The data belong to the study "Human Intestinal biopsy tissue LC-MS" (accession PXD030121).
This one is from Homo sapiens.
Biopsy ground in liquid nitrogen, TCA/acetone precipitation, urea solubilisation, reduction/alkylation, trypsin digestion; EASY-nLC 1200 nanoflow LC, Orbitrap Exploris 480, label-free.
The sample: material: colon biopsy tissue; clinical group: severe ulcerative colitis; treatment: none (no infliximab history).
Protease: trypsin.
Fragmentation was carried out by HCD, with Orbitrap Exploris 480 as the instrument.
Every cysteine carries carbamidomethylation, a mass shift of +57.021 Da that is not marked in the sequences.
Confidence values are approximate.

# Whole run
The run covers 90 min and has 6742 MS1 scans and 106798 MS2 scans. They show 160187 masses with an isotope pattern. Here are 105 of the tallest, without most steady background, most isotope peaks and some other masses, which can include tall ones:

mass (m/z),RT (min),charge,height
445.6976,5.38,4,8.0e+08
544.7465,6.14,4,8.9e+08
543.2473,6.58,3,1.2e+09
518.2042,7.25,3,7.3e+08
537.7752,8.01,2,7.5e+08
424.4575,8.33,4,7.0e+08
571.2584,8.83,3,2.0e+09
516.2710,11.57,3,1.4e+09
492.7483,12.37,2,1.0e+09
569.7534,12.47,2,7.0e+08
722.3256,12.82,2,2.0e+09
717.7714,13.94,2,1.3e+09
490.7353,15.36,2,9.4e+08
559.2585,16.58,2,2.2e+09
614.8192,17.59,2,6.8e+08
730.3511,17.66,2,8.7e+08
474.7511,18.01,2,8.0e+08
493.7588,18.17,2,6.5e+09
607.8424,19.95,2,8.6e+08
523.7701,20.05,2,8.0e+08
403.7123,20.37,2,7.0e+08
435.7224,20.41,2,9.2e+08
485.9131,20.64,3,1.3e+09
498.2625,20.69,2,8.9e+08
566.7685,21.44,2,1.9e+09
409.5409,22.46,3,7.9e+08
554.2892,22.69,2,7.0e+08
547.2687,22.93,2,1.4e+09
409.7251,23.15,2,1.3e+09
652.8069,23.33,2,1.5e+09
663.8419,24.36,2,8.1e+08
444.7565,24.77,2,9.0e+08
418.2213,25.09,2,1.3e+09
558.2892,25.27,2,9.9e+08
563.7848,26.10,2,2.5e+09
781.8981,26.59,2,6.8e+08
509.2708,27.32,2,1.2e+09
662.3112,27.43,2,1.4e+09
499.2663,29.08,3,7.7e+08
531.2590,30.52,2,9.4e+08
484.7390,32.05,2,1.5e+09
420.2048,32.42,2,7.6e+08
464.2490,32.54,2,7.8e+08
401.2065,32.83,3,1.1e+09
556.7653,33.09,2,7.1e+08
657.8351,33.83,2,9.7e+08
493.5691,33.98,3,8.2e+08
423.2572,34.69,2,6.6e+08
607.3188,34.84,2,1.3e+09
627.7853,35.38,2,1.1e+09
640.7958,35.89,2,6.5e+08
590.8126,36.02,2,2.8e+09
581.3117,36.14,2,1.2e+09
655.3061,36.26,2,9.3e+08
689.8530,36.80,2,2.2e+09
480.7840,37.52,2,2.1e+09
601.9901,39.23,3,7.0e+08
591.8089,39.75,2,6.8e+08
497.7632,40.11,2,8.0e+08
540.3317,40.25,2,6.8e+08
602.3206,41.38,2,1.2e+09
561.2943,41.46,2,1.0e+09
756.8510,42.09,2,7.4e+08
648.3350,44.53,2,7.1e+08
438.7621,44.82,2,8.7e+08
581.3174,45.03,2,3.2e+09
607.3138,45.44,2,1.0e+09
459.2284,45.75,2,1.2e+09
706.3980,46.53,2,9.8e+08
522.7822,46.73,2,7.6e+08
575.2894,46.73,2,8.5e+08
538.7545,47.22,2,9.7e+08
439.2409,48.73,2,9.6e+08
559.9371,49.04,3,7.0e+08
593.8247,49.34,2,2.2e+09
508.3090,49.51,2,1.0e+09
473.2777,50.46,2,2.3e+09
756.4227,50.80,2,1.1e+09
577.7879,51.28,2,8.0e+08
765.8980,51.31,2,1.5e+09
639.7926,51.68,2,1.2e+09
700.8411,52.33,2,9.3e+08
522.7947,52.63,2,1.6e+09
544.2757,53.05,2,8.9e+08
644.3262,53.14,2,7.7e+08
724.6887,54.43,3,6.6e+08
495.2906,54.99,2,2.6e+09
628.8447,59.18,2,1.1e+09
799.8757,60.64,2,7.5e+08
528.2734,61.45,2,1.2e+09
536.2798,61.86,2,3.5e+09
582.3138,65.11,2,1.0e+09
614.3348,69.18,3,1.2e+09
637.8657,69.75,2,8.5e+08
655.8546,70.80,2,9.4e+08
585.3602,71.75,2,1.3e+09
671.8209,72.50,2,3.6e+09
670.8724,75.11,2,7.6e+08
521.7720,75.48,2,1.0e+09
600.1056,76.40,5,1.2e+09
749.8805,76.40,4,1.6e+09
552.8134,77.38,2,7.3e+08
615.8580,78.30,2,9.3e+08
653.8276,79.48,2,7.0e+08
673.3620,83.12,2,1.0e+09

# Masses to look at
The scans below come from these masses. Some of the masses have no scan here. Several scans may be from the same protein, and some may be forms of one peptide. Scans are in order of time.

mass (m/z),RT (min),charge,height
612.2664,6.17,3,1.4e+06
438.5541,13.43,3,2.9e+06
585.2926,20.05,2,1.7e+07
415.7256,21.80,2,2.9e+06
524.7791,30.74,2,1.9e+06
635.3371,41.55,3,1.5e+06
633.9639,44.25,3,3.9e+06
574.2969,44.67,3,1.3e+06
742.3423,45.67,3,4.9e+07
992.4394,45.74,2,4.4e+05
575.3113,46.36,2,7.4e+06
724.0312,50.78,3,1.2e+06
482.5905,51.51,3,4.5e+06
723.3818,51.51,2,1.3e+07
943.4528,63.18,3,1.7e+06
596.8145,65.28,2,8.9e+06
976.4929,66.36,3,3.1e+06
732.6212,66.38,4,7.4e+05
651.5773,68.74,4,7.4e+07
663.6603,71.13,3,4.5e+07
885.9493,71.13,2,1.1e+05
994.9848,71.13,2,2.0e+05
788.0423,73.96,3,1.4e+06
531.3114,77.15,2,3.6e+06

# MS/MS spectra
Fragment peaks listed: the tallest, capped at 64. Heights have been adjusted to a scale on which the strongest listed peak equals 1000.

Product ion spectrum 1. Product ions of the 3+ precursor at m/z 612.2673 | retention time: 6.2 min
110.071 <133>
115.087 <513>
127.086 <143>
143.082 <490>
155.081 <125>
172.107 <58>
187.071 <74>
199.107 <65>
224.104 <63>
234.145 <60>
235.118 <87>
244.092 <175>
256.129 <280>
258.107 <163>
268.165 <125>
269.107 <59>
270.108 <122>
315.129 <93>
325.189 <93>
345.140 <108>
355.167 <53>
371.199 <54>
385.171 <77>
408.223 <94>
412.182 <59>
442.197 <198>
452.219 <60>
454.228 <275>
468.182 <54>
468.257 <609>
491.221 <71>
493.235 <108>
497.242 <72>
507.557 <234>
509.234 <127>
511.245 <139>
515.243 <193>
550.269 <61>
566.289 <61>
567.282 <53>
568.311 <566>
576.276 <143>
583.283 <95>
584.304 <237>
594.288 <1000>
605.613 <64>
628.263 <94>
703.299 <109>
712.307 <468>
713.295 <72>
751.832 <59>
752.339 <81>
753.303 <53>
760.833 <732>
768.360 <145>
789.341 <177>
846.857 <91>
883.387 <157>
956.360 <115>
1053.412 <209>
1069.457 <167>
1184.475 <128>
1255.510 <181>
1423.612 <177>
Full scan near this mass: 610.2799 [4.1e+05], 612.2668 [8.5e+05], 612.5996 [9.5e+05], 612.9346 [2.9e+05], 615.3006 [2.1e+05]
Matches:
* AADGPPAADGEDGQDPHSK (confidence 99%)
Fragment ions: Imm-H = 110.071; a2 = 115.087; GP-CO internal = 127.086; b2 = 143.082; GP internal = 155.081; AD internal = 187.071; y2 = 234.145; PH internal = 235.118; QD internal = 244.092; b3 = 258.107; DGP internal = 270.108; b4 = 315.129; y3 = 371.199; b5 = 412.182; y8^2+ = 442.197; y4 = 468.257; b6-H2O = 491.221; b6 = 509.234; y5 = 583.283; y12^2+ = 628.263; y14-H2O^2+ = 703.299; y14^2+ = 712.307; y15-H2O^2+ = 751.832; y15-H2O^2+ M+1 = 752.339; y15^2+ = 760.833; y7 = 768.360; y16^2+ = 789.341; y17^2+ = 846.857; y8 = 883.387; y10 = 1069.457; y11 = 1184.475; y12 = 1255.510; y14 = 1423.612

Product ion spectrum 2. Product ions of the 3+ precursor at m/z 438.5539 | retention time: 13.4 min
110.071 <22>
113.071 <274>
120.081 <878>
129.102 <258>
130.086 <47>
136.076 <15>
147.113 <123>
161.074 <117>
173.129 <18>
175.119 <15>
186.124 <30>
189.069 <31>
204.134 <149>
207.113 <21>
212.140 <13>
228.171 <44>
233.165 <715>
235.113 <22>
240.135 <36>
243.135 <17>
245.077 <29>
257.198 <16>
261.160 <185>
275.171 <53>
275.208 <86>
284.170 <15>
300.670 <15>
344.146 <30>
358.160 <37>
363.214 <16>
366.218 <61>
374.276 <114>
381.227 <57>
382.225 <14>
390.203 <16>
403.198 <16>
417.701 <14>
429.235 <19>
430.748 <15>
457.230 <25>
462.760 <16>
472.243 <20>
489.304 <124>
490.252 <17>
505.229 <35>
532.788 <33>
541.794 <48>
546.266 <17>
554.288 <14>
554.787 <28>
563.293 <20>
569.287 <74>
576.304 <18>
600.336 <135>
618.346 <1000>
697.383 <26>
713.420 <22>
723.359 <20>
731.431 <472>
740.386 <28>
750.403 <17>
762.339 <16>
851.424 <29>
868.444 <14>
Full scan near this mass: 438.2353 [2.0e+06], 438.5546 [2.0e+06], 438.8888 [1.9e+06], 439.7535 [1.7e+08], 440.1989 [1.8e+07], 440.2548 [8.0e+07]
Matches:
* GMGTVQK[+43.0058]GMPHK (confidence 40%)
Fragment ions: Imm-H = 110.071; y1-H2O = 129.102; y1-NH3 = 130.086; y1 = 147.113; a2 = 161.074; b2 = 189.069; y2 = 284.170; y3-H2O = 363.214; y3 = 381.227; y10-H2O^2+ = 554.288; y10-NH3^2+ = 554.787; y10^2+ = 563.293; y5 = 569.287; y6-NH3 = 723.359; y6 = 740.386; y7-NH3 = 851.424; y7 = 868.444

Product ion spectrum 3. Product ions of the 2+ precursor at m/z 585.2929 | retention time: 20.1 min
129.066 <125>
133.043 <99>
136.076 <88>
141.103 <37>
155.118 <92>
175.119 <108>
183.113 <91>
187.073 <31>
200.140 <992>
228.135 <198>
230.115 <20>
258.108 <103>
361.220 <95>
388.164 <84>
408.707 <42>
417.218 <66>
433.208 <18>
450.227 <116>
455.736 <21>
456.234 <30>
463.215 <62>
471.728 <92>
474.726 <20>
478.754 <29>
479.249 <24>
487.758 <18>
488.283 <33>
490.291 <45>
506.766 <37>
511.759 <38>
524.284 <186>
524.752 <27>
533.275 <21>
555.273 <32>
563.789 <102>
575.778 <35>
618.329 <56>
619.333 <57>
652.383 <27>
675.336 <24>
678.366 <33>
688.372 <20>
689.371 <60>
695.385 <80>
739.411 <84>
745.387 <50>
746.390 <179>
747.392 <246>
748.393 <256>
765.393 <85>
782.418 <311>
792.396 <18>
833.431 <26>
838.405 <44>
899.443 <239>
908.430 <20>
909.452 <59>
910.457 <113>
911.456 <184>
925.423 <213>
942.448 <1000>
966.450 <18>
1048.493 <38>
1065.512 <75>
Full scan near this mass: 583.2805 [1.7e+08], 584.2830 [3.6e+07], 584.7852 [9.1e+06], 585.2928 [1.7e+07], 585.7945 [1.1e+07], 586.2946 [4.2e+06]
Matches:
* NICSK[+43.0058]YSVR (confidence 90%)
Fragment ions: Imm-C(cam) = 133.043; Imm-Y = 136.076; y1 = 175.119; a2 = 200.140; b2 = 228.135; y3 = 361.220; b3 = 388.164; y7-NH3^2+ = 463.215; y7^2+ = 471.728; y4 = 524.284; y5 = 695.385; y6-NH3 = 765.393; y6 = 782.418; y7-NH3 = 925.423; y7 = 942.448

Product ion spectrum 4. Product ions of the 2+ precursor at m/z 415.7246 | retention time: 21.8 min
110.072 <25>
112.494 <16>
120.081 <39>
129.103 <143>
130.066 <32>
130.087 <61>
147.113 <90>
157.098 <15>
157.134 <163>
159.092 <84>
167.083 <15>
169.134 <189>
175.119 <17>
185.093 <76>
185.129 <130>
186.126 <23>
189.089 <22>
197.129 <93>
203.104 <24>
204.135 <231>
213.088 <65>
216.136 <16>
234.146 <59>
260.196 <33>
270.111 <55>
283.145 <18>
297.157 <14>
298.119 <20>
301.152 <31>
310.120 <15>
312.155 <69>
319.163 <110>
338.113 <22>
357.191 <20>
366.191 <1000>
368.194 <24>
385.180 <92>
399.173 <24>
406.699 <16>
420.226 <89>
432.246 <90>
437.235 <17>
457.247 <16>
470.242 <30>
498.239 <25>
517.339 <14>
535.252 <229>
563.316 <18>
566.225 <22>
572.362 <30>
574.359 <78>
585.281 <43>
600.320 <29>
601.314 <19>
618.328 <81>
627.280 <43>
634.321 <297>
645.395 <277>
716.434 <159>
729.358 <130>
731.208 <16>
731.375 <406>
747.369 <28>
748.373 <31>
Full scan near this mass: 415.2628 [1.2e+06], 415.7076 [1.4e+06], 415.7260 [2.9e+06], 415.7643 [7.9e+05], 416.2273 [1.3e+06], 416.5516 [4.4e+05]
Matches:
* VPVDWSK (confidence 99%)
Fragment ions: y1-H2O = 129.103; y1-NH3 = 130.087; y1 = 147.113; Imm-W = 159.092; a2 = 169.134; b2 = 197.129; y2-H2O = 216.136; y2 = 234.146; PVD internal = 312.155; y6^2+ = 366.191; y3 = 420.226; PVDW internal = 498.239; y4 = 535.252; y5 = 634.321; y6 = 731.375

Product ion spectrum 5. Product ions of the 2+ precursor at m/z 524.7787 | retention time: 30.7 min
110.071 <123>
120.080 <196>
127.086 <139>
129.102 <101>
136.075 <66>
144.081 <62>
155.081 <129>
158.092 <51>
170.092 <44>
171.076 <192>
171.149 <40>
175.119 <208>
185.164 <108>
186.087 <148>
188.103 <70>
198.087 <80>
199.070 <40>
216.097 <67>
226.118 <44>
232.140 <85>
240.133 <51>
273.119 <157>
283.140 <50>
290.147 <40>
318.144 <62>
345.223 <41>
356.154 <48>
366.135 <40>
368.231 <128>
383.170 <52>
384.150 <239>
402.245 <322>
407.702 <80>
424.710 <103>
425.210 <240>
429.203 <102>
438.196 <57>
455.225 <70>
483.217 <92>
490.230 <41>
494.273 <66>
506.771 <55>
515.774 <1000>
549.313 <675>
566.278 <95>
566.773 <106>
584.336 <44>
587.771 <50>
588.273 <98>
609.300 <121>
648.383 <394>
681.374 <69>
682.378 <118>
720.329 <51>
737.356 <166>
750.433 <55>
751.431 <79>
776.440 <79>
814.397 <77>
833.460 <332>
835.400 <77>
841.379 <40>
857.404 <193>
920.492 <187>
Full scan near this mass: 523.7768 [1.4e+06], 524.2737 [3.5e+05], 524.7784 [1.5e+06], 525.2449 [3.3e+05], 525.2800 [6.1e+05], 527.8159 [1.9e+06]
Matches:
* QSGQVFGLGR (confidence 99%)
Fragment ions: Imm-F = 120.080; y1-NH3 = 158.092; y1 = 175.119; GQ internal = 186.087; a2 = 188.103; b2-H2O = 198.087; b2-NH3 = 199.070; b2 = 216.097; y2 = 232.140; b3 = 273.119; y3 = 345.223; b4-H2O = 383.170; b4-NH3 = 384.150; y4 = 402.245; b5-NH3 = 483.217; prec-H2O^2+ = 515.774; y5 = 549.313; y6 = 648.383; y7 = 776.440; y8 = 833.460; y9 = 920.492

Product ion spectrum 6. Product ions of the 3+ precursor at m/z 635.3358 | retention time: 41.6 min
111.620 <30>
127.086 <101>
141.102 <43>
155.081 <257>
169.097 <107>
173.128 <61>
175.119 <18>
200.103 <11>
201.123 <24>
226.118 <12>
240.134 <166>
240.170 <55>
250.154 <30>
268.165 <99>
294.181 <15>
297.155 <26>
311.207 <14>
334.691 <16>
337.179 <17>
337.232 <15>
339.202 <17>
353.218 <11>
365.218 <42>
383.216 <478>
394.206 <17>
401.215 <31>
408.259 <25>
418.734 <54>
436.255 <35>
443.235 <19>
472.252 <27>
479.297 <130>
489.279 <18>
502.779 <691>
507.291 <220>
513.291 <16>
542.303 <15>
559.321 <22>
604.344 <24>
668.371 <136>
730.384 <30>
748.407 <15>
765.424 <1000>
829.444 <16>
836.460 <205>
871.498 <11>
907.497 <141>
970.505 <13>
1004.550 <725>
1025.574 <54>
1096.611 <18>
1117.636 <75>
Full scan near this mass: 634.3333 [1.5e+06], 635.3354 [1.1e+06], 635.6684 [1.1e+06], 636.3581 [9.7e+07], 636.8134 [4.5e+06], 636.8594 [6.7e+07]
Matches:
* MSGYQRRPGATPLSRAR (confidence 25%)
* AGPAIWAQ[+0.9840]GWVPAAGGPAPK selected as M+1 (confidence 15%)
* AGPAIWAQGWVPAAGGPAPK selected as M+2 (confidence 10%)
Fragment ions, assuming the first: y1 = 175.119; y8^2+ = 436.255; y4 = 489.279; y10^2+ = 513.291; y8 = 871.498; y10 = 1025.574

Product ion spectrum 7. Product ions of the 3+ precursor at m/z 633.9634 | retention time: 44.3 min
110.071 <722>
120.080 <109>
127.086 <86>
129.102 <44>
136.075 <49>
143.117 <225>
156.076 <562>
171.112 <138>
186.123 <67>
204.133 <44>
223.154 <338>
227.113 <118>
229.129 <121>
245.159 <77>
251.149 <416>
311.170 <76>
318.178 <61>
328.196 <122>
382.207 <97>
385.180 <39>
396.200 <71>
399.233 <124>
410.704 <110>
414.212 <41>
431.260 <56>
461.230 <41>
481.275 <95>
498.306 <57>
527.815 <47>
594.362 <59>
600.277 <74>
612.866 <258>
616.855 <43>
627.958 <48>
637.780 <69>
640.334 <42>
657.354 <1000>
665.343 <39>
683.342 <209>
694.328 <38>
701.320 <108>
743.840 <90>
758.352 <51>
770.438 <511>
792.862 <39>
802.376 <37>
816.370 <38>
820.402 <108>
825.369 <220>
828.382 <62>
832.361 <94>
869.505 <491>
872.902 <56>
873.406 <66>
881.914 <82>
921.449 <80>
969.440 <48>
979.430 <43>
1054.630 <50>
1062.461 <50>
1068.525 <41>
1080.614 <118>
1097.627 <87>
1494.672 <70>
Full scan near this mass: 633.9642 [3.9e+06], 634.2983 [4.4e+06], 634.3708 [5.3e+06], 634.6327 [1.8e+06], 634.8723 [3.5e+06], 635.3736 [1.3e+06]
Matches:
* HLYTADMFTHGIQSAAH (confidence 99%)
Fragment ions: Imm-H = 110.071; Imm-F = 120.080; Imm-Y = 136.075; GI-CO internal = 143.117; y1 = 156.076; GI internal = 171.112; a2 = 223.154; y2 = 227.113; b2 = 251.149; y4 = 385.180; b3-H2O = 396.200; y8^2+ = 410.704; b3 = 414.212; y9^2+ = 461.230; y11^2+ = 600.277; prec-H2O^3+ = 627.958; b11^2+ = 637.780; y7 = 683.342; b12^2+ = 694.328; b6 = 701.320; y14^2+ = 743.840; b13^2+ = 758.352; b14-H2O^2+ = 792.862; y15-H2O^2+ = 816.370; y8 = 820.402; y15^2+ = 825.369; b15-H2O^2+ = 828.382; b7 = 832.361; b16^2+ = 872.902; y16-NH3^2+ = 873.406; y16^2+ = 881.914; y9 = 921.449; b8 = 979.430; b9-H2O = 1062.461; y10 = 1068.525

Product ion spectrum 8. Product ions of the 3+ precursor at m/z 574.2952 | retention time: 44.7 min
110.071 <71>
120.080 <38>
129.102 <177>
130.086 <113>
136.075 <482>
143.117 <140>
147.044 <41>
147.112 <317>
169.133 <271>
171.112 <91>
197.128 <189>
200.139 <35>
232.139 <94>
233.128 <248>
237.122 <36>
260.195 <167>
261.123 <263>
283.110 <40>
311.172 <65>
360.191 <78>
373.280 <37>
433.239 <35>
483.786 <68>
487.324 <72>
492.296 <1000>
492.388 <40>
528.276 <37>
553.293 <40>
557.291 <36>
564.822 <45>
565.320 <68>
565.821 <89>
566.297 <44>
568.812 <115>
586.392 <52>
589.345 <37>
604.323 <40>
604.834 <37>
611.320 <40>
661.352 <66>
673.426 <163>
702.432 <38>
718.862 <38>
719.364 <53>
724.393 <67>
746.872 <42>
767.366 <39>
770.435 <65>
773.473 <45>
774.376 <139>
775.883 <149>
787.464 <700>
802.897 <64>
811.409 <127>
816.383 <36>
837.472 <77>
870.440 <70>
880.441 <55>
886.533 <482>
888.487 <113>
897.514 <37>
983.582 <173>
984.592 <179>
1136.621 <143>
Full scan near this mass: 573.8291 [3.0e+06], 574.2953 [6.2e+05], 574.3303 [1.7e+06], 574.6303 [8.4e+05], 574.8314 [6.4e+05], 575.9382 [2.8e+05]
Matches:
* VANDNAPEHALRPGFL (confidence 99%)
Fragment ions: Imm-H = 110.071; Imm-F = 120.080; a2 = 143.117; b2 = 171.112; y4 = 433.239; y10^2+ = 568.812; y5 = 589.345; y11^2+ = 604.323; y12^2+ = 661.352; y6 = 702.432; y13^2+ = 718.862; y13^2+ M+1 = 719.364; y14-NH3^2+ = 767.366; y7 = 773.473; y14^2+ = 775.883; y15-NH3^2+ = 802.897; y15^2+ = 811.409; y10 = 1136.621

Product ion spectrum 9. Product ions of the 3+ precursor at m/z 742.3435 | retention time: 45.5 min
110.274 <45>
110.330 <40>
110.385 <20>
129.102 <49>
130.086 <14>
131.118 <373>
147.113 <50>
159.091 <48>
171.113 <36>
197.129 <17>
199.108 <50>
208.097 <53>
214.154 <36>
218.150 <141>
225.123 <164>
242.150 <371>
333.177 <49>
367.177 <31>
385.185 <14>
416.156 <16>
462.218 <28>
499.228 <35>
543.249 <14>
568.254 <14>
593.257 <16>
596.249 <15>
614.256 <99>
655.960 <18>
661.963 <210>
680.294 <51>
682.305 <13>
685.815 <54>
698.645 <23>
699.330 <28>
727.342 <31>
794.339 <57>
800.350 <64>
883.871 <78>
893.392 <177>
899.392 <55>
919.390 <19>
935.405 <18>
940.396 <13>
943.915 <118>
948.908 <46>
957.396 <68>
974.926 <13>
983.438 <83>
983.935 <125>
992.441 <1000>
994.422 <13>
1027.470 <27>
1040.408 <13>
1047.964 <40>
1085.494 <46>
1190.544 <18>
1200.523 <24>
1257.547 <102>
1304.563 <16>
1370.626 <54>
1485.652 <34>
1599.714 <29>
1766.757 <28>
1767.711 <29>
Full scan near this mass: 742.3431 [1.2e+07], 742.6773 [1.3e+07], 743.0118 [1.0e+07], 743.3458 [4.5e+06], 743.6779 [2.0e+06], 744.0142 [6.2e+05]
Matches:
* LQPTWNDLGDKYNSMEDAK (confidence 99%)
Fragment ions: y1-H2O = 129.102; y1-NH3 = 130.086; y1 = 147.113; Imm-W = 159.091; LG internal = 171.113; PT internal = 199.108; a2 = 214.154; y2 = 218.150; b2-NH3 = 225.123; b2 = 242.150; y3 = 333.177; PTW-H2O internal = 367.177; PTW internal = 385.185; WND internal = 416.156; y4 = 462.218; PTWN internal = 499.228; y9^2+ = 543.249; y5 = 593.257; PTWND internal = 614.256; y17^3+ = 661.963; y6 = 680.294; y12^2+ = 685.815; PTWNDL internal = 727.342; y7 = 794.339; y14^2+ = 800.350; y15^2+ = 893.392; y16-NH3^2+ = 935.405; y16^2+ = 943.915; y8 = 957.396; y17-H2O^2+ = 983.438; y17-NH3^2+ = 983.935; y17^2+ = 992.441; y18-NH3^2+ = 1047.964; y9 = 1085.494; y10 = 1200.523; y11 = 1257.547; y12 = 1370.626; y13 = 1485.652

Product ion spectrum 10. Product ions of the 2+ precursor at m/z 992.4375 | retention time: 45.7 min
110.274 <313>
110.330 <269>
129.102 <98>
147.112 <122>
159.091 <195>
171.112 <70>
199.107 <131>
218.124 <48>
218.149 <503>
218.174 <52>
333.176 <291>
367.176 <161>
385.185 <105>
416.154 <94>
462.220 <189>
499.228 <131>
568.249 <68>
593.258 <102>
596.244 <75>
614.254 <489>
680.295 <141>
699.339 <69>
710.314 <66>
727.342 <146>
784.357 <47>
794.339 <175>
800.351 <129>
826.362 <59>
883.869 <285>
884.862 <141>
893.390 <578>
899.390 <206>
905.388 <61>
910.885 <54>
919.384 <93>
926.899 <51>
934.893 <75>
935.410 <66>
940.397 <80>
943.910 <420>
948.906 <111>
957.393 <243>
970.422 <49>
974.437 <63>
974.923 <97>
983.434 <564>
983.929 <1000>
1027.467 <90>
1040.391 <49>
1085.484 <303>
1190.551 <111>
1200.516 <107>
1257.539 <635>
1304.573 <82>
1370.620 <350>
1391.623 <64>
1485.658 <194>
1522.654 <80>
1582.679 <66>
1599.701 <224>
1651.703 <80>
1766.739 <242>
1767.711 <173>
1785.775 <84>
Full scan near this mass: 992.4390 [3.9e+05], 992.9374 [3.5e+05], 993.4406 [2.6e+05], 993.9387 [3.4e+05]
Relative to scan 9, this peptide measures about 241.15 Da lighter. The peaks in common include scan 9's y9, y10, y11, y12, y13, y14^2+, y15^2+ and y16^2+.
Matches:
* PTWNDLGDKYNSMEDAK (confidence 99%)
Fragment ions: y1-H2O = 129.102; y1 = 147.112; Imm-W = 159.091; a2 = 171.112; b2 = 199.107; y2 = 218.149; y3 = 333.176; b3-H2O = 367.176; b3 = 385.185; WND internal = 416.154; y4 = 462.220; b4 = 499.228; y5 = 593.258; b5-H2O = 596.244; b5 = 614.254; y6 = 680.295; a6 = 699.339; b6-NH3 = 710.314; b6 = 727.342; b7 = 784.357; y7 = 794.339; y14^2+ = 800.351; b14^2+ = 826.362; b15^2+ = 883.869; y15-NH3^2+ = 884.862; y15^2+ = 893.390; b8 = 899.390; b16-NH3^2+ = 910.885; b16^2+ = 919.384; y16-H2O^2+ = 934.893; y16-NH3^2+ = 935.410; y16^2+ = 943.910; y8 = 957.393; prec-H2O^2+ = 983.434; prec-NH3^2+ = 983.929; b9 = 1027.467; y9 = 1085.484; b10 = 1190.551; y10 = 1200.516; y11 = 1257.539; b11 = 1304.573; y12 = 1370.620; b12 = 1391.623; y13 = 1485.658; b13 = 1522.654; y14-NH3 = 1582.679; y14 = 1599.701; b14 = 1651.703; b15 = 1766.739; y15 = 1785.775

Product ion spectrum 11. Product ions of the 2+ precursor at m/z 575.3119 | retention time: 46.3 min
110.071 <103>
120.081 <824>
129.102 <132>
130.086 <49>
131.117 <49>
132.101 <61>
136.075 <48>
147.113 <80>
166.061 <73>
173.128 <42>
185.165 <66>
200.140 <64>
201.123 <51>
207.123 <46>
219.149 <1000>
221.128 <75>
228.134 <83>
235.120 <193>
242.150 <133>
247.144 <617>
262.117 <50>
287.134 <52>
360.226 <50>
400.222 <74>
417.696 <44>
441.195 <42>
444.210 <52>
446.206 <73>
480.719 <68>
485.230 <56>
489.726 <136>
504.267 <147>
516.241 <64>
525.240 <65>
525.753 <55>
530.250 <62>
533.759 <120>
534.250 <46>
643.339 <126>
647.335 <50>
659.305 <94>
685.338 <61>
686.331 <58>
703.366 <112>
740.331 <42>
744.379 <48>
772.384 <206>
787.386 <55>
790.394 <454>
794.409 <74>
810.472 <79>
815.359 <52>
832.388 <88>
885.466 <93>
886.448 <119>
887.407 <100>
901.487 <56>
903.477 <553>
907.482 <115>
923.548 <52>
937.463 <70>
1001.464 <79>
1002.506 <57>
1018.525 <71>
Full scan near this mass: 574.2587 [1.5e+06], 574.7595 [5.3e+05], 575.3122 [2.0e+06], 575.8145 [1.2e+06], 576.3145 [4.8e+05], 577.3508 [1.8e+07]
Matches:
* FVLSQAKDEL (confidence 98%)
Fragment ions: Imm-F = 120.081; y1 = 132.101; LS-CO internal = 173.128; AK internal = 200.140; LS internal = 201.123; a2 = 219.149; b2 = 247.144; SQA internal = 287.134; b3 = 360.226; AKDE internal = 444.210; y4 = 504.267; y6-H2O = 685.338; y6-NH3 = 686.331; y6 = 703.366; y7-H2O = 772.384; y7 = 790.394; y8-H2O = 885.466; y8-NH3 = 886.448; y8 = 903.477; b9 = 1018.525

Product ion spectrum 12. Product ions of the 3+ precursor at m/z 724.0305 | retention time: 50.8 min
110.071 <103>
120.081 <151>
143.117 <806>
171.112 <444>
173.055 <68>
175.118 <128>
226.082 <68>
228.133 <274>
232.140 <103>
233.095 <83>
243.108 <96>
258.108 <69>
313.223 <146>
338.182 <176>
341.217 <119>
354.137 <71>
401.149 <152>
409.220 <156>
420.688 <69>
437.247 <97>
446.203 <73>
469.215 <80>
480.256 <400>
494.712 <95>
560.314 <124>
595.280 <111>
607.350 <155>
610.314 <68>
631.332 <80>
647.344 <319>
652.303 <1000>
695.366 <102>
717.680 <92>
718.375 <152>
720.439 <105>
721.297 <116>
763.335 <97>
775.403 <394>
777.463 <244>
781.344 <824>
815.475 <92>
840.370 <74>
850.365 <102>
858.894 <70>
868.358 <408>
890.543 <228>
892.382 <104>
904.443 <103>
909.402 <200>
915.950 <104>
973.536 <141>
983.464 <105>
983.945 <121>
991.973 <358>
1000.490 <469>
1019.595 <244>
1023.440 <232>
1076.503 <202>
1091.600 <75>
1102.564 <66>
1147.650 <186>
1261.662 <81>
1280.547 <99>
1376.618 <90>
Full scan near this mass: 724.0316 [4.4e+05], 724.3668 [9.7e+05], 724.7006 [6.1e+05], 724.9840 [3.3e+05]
Matches:
* AVGLISHVLEQNQEGDAAYR (confidence 99%)
Fragment ions: Imm-H = 110.071; a2 = 143.117; b2 = 171.112; GD internal = 173.055; y1 = 175.118; b3 = 228.133; QN internal = 243.108; EQ internal = 258.108; a4 = 313.223; y2 = 338.182; b4 = 341.217; y3 = 409.220; ISHV internal = 437.247; y8-H2O^2+ = 446.203; y4 = 480.256; y5 = 595.280; y6 = 652.303; b13^2+ = 695.366; y7-H2O = 763.335; b8 = 777.463; y7 = 781.344; y15^2+ = 858.894; b9 = 890.543; y8-NH3 = 892.382; y8 = 909.402; y18-NH3^2+ = 991.973; y18^2+ = 1000.490; b10 = 1019.595; y9 = 1023.440; b11 = 1147.650; y11 = 1280.547; y12-NH3 = 1376.618

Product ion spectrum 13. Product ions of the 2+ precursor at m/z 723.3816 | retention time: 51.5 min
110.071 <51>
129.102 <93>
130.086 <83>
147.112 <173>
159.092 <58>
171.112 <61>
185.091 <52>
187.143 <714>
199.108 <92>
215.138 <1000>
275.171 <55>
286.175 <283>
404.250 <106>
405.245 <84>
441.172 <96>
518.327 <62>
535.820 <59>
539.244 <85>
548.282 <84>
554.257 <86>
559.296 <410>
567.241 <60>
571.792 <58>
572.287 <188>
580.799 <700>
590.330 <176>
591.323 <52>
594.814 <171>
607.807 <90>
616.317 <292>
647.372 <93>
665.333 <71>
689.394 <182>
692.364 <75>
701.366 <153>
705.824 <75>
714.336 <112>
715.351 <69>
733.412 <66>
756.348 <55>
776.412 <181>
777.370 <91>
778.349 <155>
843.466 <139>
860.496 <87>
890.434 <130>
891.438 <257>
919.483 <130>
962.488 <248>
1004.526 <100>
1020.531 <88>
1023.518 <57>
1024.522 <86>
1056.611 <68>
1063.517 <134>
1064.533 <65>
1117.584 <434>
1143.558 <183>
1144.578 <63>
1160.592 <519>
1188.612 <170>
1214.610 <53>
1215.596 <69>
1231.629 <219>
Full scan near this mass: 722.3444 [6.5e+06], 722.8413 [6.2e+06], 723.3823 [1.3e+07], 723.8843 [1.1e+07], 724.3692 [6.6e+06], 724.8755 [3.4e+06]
Matches:
* TLAPTWEELSK[+43.0058]K (confidence 85%)
Fragment ions: y1-H2O = 129.102; y1-NH3 = 130.086; y1 = 147.112; Imm-W = 159.092; PT-CO internal = 171.112; a2 = 187.143; PT internal = 199.108; b2 = 215.138; b3 = 286.175; y3 = 405.245; y4 = 518.327; y9-H2O^2+ = 571.792; y9-NH3^2+ = 572.287; y9^2+ = 580.799; y10-NH3^2+ = 607.807; y10^2+ = 616.317; y5 = 647.372; PTWEEL internal = 756.348; y6 = 776.412; y7 = 962.488; b9-H2O = 1023.518; y9-NH3 = 1143.558; y9 = 1160.592; y10-NH3 = 1214.610; y10 = 1231.629

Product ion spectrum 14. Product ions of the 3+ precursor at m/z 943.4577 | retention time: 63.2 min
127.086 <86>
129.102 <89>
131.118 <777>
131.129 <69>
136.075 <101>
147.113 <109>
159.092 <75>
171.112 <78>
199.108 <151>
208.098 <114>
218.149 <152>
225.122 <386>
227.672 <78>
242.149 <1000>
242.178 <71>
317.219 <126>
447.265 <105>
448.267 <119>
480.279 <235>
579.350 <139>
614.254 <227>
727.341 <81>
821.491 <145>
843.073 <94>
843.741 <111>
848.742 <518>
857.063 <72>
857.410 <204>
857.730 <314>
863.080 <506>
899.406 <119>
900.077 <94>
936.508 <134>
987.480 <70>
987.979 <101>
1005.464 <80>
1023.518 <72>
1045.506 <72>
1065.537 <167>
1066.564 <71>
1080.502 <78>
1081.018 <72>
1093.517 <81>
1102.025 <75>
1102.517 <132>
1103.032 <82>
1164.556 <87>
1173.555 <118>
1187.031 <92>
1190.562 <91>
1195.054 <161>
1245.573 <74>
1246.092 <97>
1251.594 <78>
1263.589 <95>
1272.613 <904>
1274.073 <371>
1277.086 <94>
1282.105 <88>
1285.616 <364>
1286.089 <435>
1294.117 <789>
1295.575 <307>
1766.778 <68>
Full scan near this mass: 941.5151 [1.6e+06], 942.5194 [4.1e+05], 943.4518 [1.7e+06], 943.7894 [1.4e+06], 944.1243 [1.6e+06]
Relative to scan 9, the neutral mass is about 603.34 Da heavier. Recurring here: that scan's b2, y1 and y2. Moved by the same mass, divided by the ion's charge: that scan's y3 to 936.508 (y8 here), y4 to 1065.537 (y9 here), y12^2+ to 987.480 (y17^2+ here), y14^2+ to 1102.025 (y19^2+ here), y15^2+ to 1195.054 (y20^2+ here).
Matches:
* LQPTWNDLGDKYNSMEDAK[+43.0058]VYVAK (confidence 85%)
Fragment ions: y1-H2O = 129.102; Imm-Y = 136.075; y1 = 147.113; Imm-W = 159.092; y2 = 218.149; b2-NH3 = 225.122; b2 = 242.149; y3 = 317.219; y4 = 480.279; y5 = 579.350; PTWND internal = 614.254; PTWNDL internal = 727.341; y7 = 821.491; y22^3+ = 863.080; y8 = 936.508; y17^2+ = 987.480; y17^2+ M+1 = 987.979; y9 = 1065.537; y19-NH3^2+ = 1093.517; y19^2+ = 1102.025; y19^2+ M+1 = 1102.517; y20^2+ = 1195.054; y21^2+ = 1245.573; b11-NH3 = 1251.594; y22-NH3^2+ = 1285.616; y22^2+ = 1294.117

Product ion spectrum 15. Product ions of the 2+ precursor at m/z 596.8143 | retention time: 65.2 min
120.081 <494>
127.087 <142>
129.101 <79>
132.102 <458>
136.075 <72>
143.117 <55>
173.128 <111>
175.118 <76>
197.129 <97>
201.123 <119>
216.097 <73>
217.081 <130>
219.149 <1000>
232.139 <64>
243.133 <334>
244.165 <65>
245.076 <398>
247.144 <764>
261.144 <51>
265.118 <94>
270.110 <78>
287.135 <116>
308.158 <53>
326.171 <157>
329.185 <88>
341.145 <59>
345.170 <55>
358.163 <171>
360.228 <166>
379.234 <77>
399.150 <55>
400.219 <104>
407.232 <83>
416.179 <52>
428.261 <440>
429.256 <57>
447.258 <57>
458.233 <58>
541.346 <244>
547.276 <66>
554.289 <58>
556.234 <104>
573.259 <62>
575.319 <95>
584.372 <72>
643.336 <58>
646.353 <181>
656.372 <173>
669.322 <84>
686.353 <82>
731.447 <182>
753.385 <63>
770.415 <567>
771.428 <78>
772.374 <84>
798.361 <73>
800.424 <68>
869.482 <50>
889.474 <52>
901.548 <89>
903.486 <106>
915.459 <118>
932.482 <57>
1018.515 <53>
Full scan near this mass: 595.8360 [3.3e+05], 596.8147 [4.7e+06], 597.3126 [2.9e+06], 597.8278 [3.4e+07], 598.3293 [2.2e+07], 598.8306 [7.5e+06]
Relative to scan 11, this peptide measures about 43.00 Da heavier. The peaks in common include scan 11's b2, b3 and y1. Moved by the same mass: scan 11's y4 to 547.276.
Matches:
* FVLSQAK[+43.0058]DEL (confidence 90%)
Fragment ions: Imm-F = 120.081; y1 = 132.102; LS-CO internal = 173.128; LS internal = 201.123; SQ internal = 216.097; DE-CO internal = 217.081; a2 = 219.149; y2-H2O = 243.133; DE internal = 245.076; b2 = 247.144; y2 = 261.144; K[+43.0058]D internal = 287.135; y3-H2O = 358.163; b3 = 360.228; LSQA internal = 400.219; K[+43.0058]DE internal = 416.179; b4 = 447.258; b8-NH3^2+ = 458.233; y4 = 547.276; b5 = 575.319; b6 = 646.353; b7-NH3 = 800.424; b8-NH3 = 915.459; b8 = 932.482

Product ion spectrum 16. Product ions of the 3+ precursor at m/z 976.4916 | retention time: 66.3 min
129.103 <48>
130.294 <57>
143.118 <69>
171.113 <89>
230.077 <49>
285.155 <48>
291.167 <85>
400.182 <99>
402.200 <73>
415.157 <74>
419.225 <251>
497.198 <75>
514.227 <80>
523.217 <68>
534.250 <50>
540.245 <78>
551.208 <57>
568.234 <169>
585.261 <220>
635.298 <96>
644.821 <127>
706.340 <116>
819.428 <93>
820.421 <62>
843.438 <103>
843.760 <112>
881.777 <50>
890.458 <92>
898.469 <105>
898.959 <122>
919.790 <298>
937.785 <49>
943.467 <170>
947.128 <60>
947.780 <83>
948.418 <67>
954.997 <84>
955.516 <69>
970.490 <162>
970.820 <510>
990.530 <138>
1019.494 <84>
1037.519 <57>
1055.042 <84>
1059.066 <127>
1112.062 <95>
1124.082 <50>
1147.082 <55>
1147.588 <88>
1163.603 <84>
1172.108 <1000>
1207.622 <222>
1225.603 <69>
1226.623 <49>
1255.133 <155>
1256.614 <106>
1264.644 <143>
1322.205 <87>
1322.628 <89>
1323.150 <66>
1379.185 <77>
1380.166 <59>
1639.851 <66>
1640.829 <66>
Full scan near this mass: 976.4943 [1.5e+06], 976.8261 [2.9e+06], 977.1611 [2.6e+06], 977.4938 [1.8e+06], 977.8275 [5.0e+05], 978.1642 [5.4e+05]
Compared with scan 8, the neutral mass is about 1206.59 Da heavier. The peaks in common include that scan's b2. Moved by the same mass, divided by the ion's charge: that scan's y4 to 1639.851 (y16 here), y10^2+ to 1172.108 (y22^2+ here), y11^2+ to 1207.622 (y23^2+ here), y12^2+ to 1264.644 (y24^2+ here), y14^2+ to 1379.185 (y26^2+ here).
Matches:
* VANDNAPEHALRPGFLSTFALATDQGSK (confidence 99%)
Fragment ions: y1-H2O = 129.103; a2 = 143.118; b2 = 171.113; ND internal = 230.077; b3 = 285.155; y3 = 291.167; b4 = 400.182; y4-NH3 = 402.200; ANDN internal = 415.157; y4 = 419.225; b5-NH3 = 497.198; b5 = 514.227; y5 = 534.250; b6-NH3 = 568.234; b6 = 585.261; y6 = 635.298; b12^2+ = 644.821; y7 = 706.340; y8 = 819.428; y16^2+ = 820.421; y25^3+ = 881.777; y9 = 890.458; y17^2+ = 898.469; y26^3+ = 919.790; y27^3+ = 943.467; b9 = 948.418; y18^2+ = 954.997; prec-H2O^3+ = 970.490; prec-NH3^3+ = 970.820; y19^2+ = 990.530; b19^2+ = 1019.494; y10 = 1037.519; b20^2+ = 1055.042; y20^2+ = 1059.066; b22^2+ = 1147.082; b22^2+ M+1 = 1147.588; y22-NH3^2+ = 1163.603; y22^2+ = 1172.108; y23^2+ = 1207.622; y12 = 1225.603; b24^2+ = 1255.133; y24^2+ = 1264.644; y26^2+ = 1379.185; y16 = 1639.851

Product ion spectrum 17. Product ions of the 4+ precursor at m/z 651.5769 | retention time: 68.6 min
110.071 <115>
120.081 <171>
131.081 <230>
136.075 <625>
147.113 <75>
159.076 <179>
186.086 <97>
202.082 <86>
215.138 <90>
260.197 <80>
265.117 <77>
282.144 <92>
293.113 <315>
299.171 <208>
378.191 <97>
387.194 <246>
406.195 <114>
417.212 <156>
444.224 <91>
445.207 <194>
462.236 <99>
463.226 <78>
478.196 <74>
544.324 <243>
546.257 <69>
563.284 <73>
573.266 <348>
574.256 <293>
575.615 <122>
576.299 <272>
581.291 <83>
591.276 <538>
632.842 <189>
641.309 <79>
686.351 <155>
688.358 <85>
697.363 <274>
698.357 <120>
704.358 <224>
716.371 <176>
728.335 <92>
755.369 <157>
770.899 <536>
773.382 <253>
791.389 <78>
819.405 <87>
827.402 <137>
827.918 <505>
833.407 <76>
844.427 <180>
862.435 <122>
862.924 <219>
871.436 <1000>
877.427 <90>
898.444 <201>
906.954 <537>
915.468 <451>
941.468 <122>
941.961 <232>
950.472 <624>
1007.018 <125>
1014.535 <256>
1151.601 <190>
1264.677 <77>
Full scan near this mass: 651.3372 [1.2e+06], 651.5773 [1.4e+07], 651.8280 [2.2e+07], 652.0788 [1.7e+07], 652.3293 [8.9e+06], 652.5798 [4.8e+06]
Matches:
* QGLYELSASNFELHVAQGDHFIK (confidence 99%)
Fragment ions: Imm-H = 110.071; Imm-F = 120.081; SA-CO internal = 131.081; Imm-Y = 136.075; y1 = 147.113; SA internal = 159.076; b2 = 186.086; SN internal = 202.082; y2 = 260.197; YE-CO internal = 265.117; YE internal = 293.113; b3 = 299.171; LYE internal = 406.195; b4-H2O = 444.224; b4-NH3 = 445.207; b4 = 462.236; y4 = 544.324; a5 = 563.284; b5-H2O = 573.266; b5-NH3 = 574.256; y10^2+ = 576.299; y15^3+ = 581.291; b5 = 591.276; y11^2+ = 632.842; b6-H2O = 686.351; y12-H2O^2+ = 688.358; y12^2+ = 697.363; y6-H2O = 698.357; b6 = 704.358; y6 = 716.371; y13^2+ = 770.899; b7-H2O = 773.382; b7 = 791.389; y14-NH3^2+ = 819.405; y7-NH3 = 827.402; y14^2+ = 827.918; y7 = 844.427; b8 = 862.435; y15-NH3^2+ = 862.924; y15^2+ = 871.436; y8-NH3 = 898.444; y16^2+ = 906.954; y8 = 915.468; y17-H2O^2+ = 941.468; y17-NH3^2+ = 941.961; y17^2+ = 950.472; y18^2+ = 1007.018; y9 = 1014.535; y10 = 1151.601; y11 = 1264.677

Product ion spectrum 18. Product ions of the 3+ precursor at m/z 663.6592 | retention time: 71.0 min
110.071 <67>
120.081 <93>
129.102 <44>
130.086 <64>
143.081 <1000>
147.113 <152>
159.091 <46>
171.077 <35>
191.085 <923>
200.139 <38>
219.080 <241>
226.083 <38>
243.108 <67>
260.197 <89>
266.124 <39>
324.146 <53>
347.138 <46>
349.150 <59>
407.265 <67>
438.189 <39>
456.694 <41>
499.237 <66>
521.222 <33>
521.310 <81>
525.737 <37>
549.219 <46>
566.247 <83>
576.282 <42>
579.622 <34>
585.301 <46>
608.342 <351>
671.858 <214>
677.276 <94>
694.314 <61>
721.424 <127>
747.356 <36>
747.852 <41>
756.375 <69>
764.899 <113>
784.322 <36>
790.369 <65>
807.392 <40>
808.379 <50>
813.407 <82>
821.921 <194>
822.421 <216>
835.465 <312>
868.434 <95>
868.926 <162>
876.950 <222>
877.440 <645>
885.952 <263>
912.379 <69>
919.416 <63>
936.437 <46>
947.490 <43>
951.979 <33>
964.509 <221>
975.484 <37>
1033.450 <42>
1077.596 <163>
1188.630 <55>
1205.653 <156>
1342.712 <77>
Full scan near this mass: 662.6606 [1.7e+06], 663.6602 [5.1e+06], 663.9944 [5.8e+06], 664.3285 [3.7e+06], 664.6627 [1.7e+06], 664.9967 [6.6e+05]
Matches:
* SMQNWHQLENLSNFIK (confidence 99%)
Fragment ions: Imm-H = 110.071; Imm-F = 120.081; y1-H2O = 129.102; y1-NH3 = 130.086; y1 = 147.113; Imm-W = 159.091; a2 = 191.085; b2 = 219.080; QN internal = 243.108; y2 = 260.197; HQ internal = 266.124; WH internal = 324.146; b3 = 347.138; SNF internal = 349.150; y3 = 407.265; NWH internal = 438.189; b7^2+ = 456.694; y4 = 521.310; QNWH internal = 566.247; y5 = 608.342; y11^2+ = 671.858; y6 = 721.424; y12^2+ = 764.899; b6 = 784.322; y13-NH3^2+ = 813.407; y13^2+ = 821.921; y13^2+ M+1 = 822.421; y7 = 835.465; y14-H2O^2+ = 876.950; y14-NH3^2+ = 877.440; y14^2+ = 885.952; b7 = 912.379; y8-NH3 = 947.490; y8 = 964.509; y9 = 1077.596; y10-NH3 = 1188.630; y10 = 1205.653; y11 = 1342.712

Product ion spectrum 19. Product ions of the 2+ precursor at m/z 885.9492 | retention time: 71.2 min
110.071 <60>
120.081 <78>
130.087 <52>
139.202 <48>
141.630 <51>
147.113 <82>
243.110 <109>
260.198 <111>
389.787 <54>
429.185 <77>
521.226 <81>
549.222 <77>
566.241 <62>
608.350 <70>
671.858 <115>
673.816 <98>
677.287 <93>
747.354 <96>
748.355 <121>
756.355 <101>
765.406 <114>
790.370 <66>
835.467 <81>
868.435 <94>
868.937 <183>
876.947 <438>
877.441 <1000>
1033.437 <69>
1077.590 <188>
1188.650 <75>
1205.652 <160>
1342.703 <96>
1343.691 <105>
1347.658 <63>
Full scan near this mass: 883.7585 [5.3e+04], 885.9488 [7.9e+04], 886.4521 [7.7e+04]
Compared with scan 18, this peptide measures about 218.07 Da lighter. The two peak together, so the shorter may have broken off the longer in the ion source. The peaks in common include scan 18's y1, y2, y5, y7, y9, y10, y11 and y11^2+. Shifted by that mass: that scan's b6 to 566.241 (b4 here).
Matches:
* QNWHQLENLSNFIK (confidence 99%)
Fragment ions: Imm-H = 110.071; Imm-F = 120.081; y1-NH3 = 130.087; y1 = 147.113; b2 = 243.110; y2 = 260.198; b3 = 429.185; b4-NH3 = 549.222; b4 = 566.241; y5 = 608.350; y11^2+ = 671.858; b11-H2O^2+ = 673.816; b5-NH3 = 677.287; b12-H2O^2+ = 747.354; b12^2+ = 756.355; b6-NH3 = 790.370; y7 = 835.467; prec-H2O^2+ = 876.947; prec-NH3^2+ = 877.441; b8-NH3 = 1033.437; y9 = 1077.590; y10 = 1205.652; y11 = 1342.703

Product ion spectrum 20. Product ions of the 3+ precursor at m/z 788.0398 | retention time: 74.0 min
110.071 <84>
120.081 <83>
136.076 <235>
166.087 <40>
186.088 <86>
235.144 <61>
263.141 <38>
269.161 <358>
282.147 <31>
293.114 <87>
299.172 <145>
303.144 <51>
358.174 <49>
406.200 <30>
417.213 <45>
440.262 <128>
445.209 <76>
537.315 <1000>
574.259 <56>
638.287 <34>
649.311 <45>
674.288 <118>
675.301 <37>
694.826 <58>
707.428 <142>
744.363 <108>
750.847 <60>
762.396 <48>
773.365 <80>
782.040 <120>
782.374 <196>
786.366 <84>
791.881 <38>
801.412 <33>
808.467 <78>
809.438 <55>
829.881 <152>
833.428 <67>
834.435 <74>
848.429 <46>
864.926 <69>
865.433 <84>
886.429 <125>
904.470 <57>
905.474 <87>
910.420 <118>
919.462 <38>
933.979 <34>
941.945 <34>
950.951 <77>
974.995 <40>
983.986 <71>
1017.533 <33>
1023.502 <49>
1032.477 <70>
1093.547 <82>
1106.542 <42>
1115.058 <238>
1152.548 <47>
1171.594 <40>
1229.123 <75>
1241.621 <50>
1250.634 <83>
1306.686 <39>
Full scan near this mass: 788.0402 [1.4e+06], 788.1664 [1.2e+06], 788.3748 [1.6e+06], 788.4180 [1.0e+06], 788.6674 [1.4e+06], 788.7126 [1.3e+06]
Relative to scan 17, the neutral mass is about 241.18 Da lighter. The peaks in common include that scan's b2 and b3. Moved by the same mass: scan 17's y4 to 303.144 (y2 here), y8 to 674.288 (y6 here), y9 to 773.365 (y7 here), y10 to 910.420 (y8 here), y11 to 1023.502 (y9 here).
Matches:
* QGLYELSASNFELHVAQGDHF (confidence 99%)
Fragment ions: Imm-H = 110.071; Imm-F = 120.081; Imm-Y = 136.076; y1 = 166.087; b2 = 186.088; b3-NH3 = 282.147; b3 = 299.172; y2 = 303.144; LYE internal = 406.200; b4-NH3 = 445.209; b5-NH3 = 574.259; y6 = 674.288; y13^2+ = 750.847; y7 = 773.365; prec-H2O^3+ = 782.040; prec-NH3^3+ = 782.374; y14^2+ = 786.366; y15^2+ = 829.881; y16^2+ = 886.429; y8 = 910.420; y17-H2O^2+ = 941.945; y17^2+ = 950.951; y9 = 1023.502; y18^2+ = 1032.477; y10 = 1152.548

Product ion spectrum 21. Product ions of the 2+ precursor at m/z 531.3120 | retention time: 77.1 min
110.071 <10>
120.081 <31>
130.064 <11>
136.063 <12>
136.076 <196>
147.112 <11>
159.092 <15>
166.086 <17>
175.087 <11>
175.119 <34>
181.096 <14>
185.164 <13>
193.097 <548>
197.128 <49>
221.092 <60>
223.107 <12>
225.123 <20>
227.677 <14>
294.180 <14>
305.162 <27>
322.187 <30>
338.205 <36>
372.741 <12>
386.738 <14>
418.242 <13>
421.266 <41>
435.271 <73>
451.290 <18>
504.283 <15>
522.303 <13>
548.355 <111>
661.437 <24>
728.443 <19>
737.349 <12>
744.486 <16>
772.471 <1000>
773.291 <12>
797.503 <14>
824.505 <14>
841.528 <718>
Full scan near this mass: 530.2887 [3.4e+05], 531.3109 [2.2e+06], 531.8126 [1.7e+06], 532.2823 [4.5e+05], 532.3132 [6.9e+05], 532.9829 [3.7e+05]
Matches:
* GYPT[-18.0106]LLLFR (confidence 90%)
Fragment ions: Imm-F = 120.081; Imm-Y = 136.076; y1 = 175.119; PT[-18.0106] internal = 181.096; a2 = 193.097; T[-18.0106]L internal = 197.128; b2 = 221.092; PT[-18.0106]L internal = 294.180; y2-NH3 = 305.162; y2 = 322.187; y6^2+ = 372.741; y3-NH3 = 418.242; y7^2+ = 421.266; y3 = 435.271; prec-H2O^2+ = 522.303; y4 = 548.355; y5 = 661.437; y7-NH3 = 824.505; y7 = 841.528

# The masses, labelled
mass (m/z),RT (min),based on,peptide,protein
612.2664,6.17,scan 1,AADGPPAADGEDGQDPHSK,TXNDC5
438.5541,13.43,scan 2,GMGTVQK[+43.0058]GMPHK (only a guess),"RPL21, if the peptide is right"
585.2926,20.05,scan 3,NICSK[+43.0058]YSVR,TXNDC5
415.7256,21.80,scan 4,VPVDWSK,PLS3
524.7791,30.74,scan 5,QSGQVFGLGR,CNN2
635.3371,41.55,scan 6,MSGYQRRPGATPLSRAR (only a guess),-
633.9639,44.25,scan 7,HLYTADMFTHGIQSAAH,TXNDC5
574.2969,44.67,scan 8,VANDNAPEHALRPGFL,LAMTOR3
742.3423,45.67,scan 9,LQPTWNDLGDKYNSMEDAK,TXNDC5
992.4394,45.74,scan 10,PTWNDLGDKYNSMEDAK,TXNDC5
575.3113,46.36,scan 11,FVLSQAKDEL,TXNDC5
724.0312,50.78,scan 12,AVGLISHVLEQNQEGDAAYR,AUH
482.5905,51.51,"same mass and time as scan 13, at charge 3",TLAPTWEELSK[+43.0058]K,TXNDC5
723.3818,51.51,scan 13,TLAPTWEELSK[+43.0058]K,TXNDC5
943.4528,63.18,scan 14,LQPTWNDLGDKYNSMEDAK[+43.0058]VYVAK,TXNDC5
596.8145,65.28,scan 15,FVLSQAK[+43.0058]DEL,TXNDC5
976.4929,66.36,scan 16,VANDNAPEHALRPGFLSTFALATDQGSK,LAMTOR3
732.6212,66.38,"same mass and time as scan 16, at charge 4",VANDNAPEHALRPGFLSTFALATDQGSK,LAMTOR3
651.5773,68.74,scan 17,QGLYELSASNFELHVAQGDHFIK,TXNDC5
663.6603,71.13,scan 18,SMQNWHQLENLSNFIK,CNN2
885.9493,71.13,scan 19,QNWHQLENLSNFIK,CNN2
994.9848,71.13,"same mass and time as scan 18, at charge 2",SMQNWHQLENLSNFIK,CNN2
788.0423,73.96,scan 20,QGLYELSASNFELHVAQGDHF,TXNDC5
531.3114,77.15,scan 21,GYPT[-18.0106]LLLFR,TXNDC5

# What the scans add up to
- Scans 1, 3, 7, 9, 10, 11, 13, 14, 15, 17, 20 and 21: 11 peptides of Thioredoxin domain-containing protein 5 (TXNDC5, Q8NBS9). These scans cover residues 45-80, 95-118, 189-211, 355-366, 386-403 and 423-432 of its 432 residues.
- Scans 5, 18 and 19: 3 peptides of Calponin-2 (CNN2, Q99439). These scans cover residues 78-93 and 257-266 of its 309 residues.
- Scans 8 and 16: 2 peptides of Ragulator complex protein LAMTOR3 (LAMTOR3, Q9UHA4). These scans cover residues 35-62 of its 124 residues.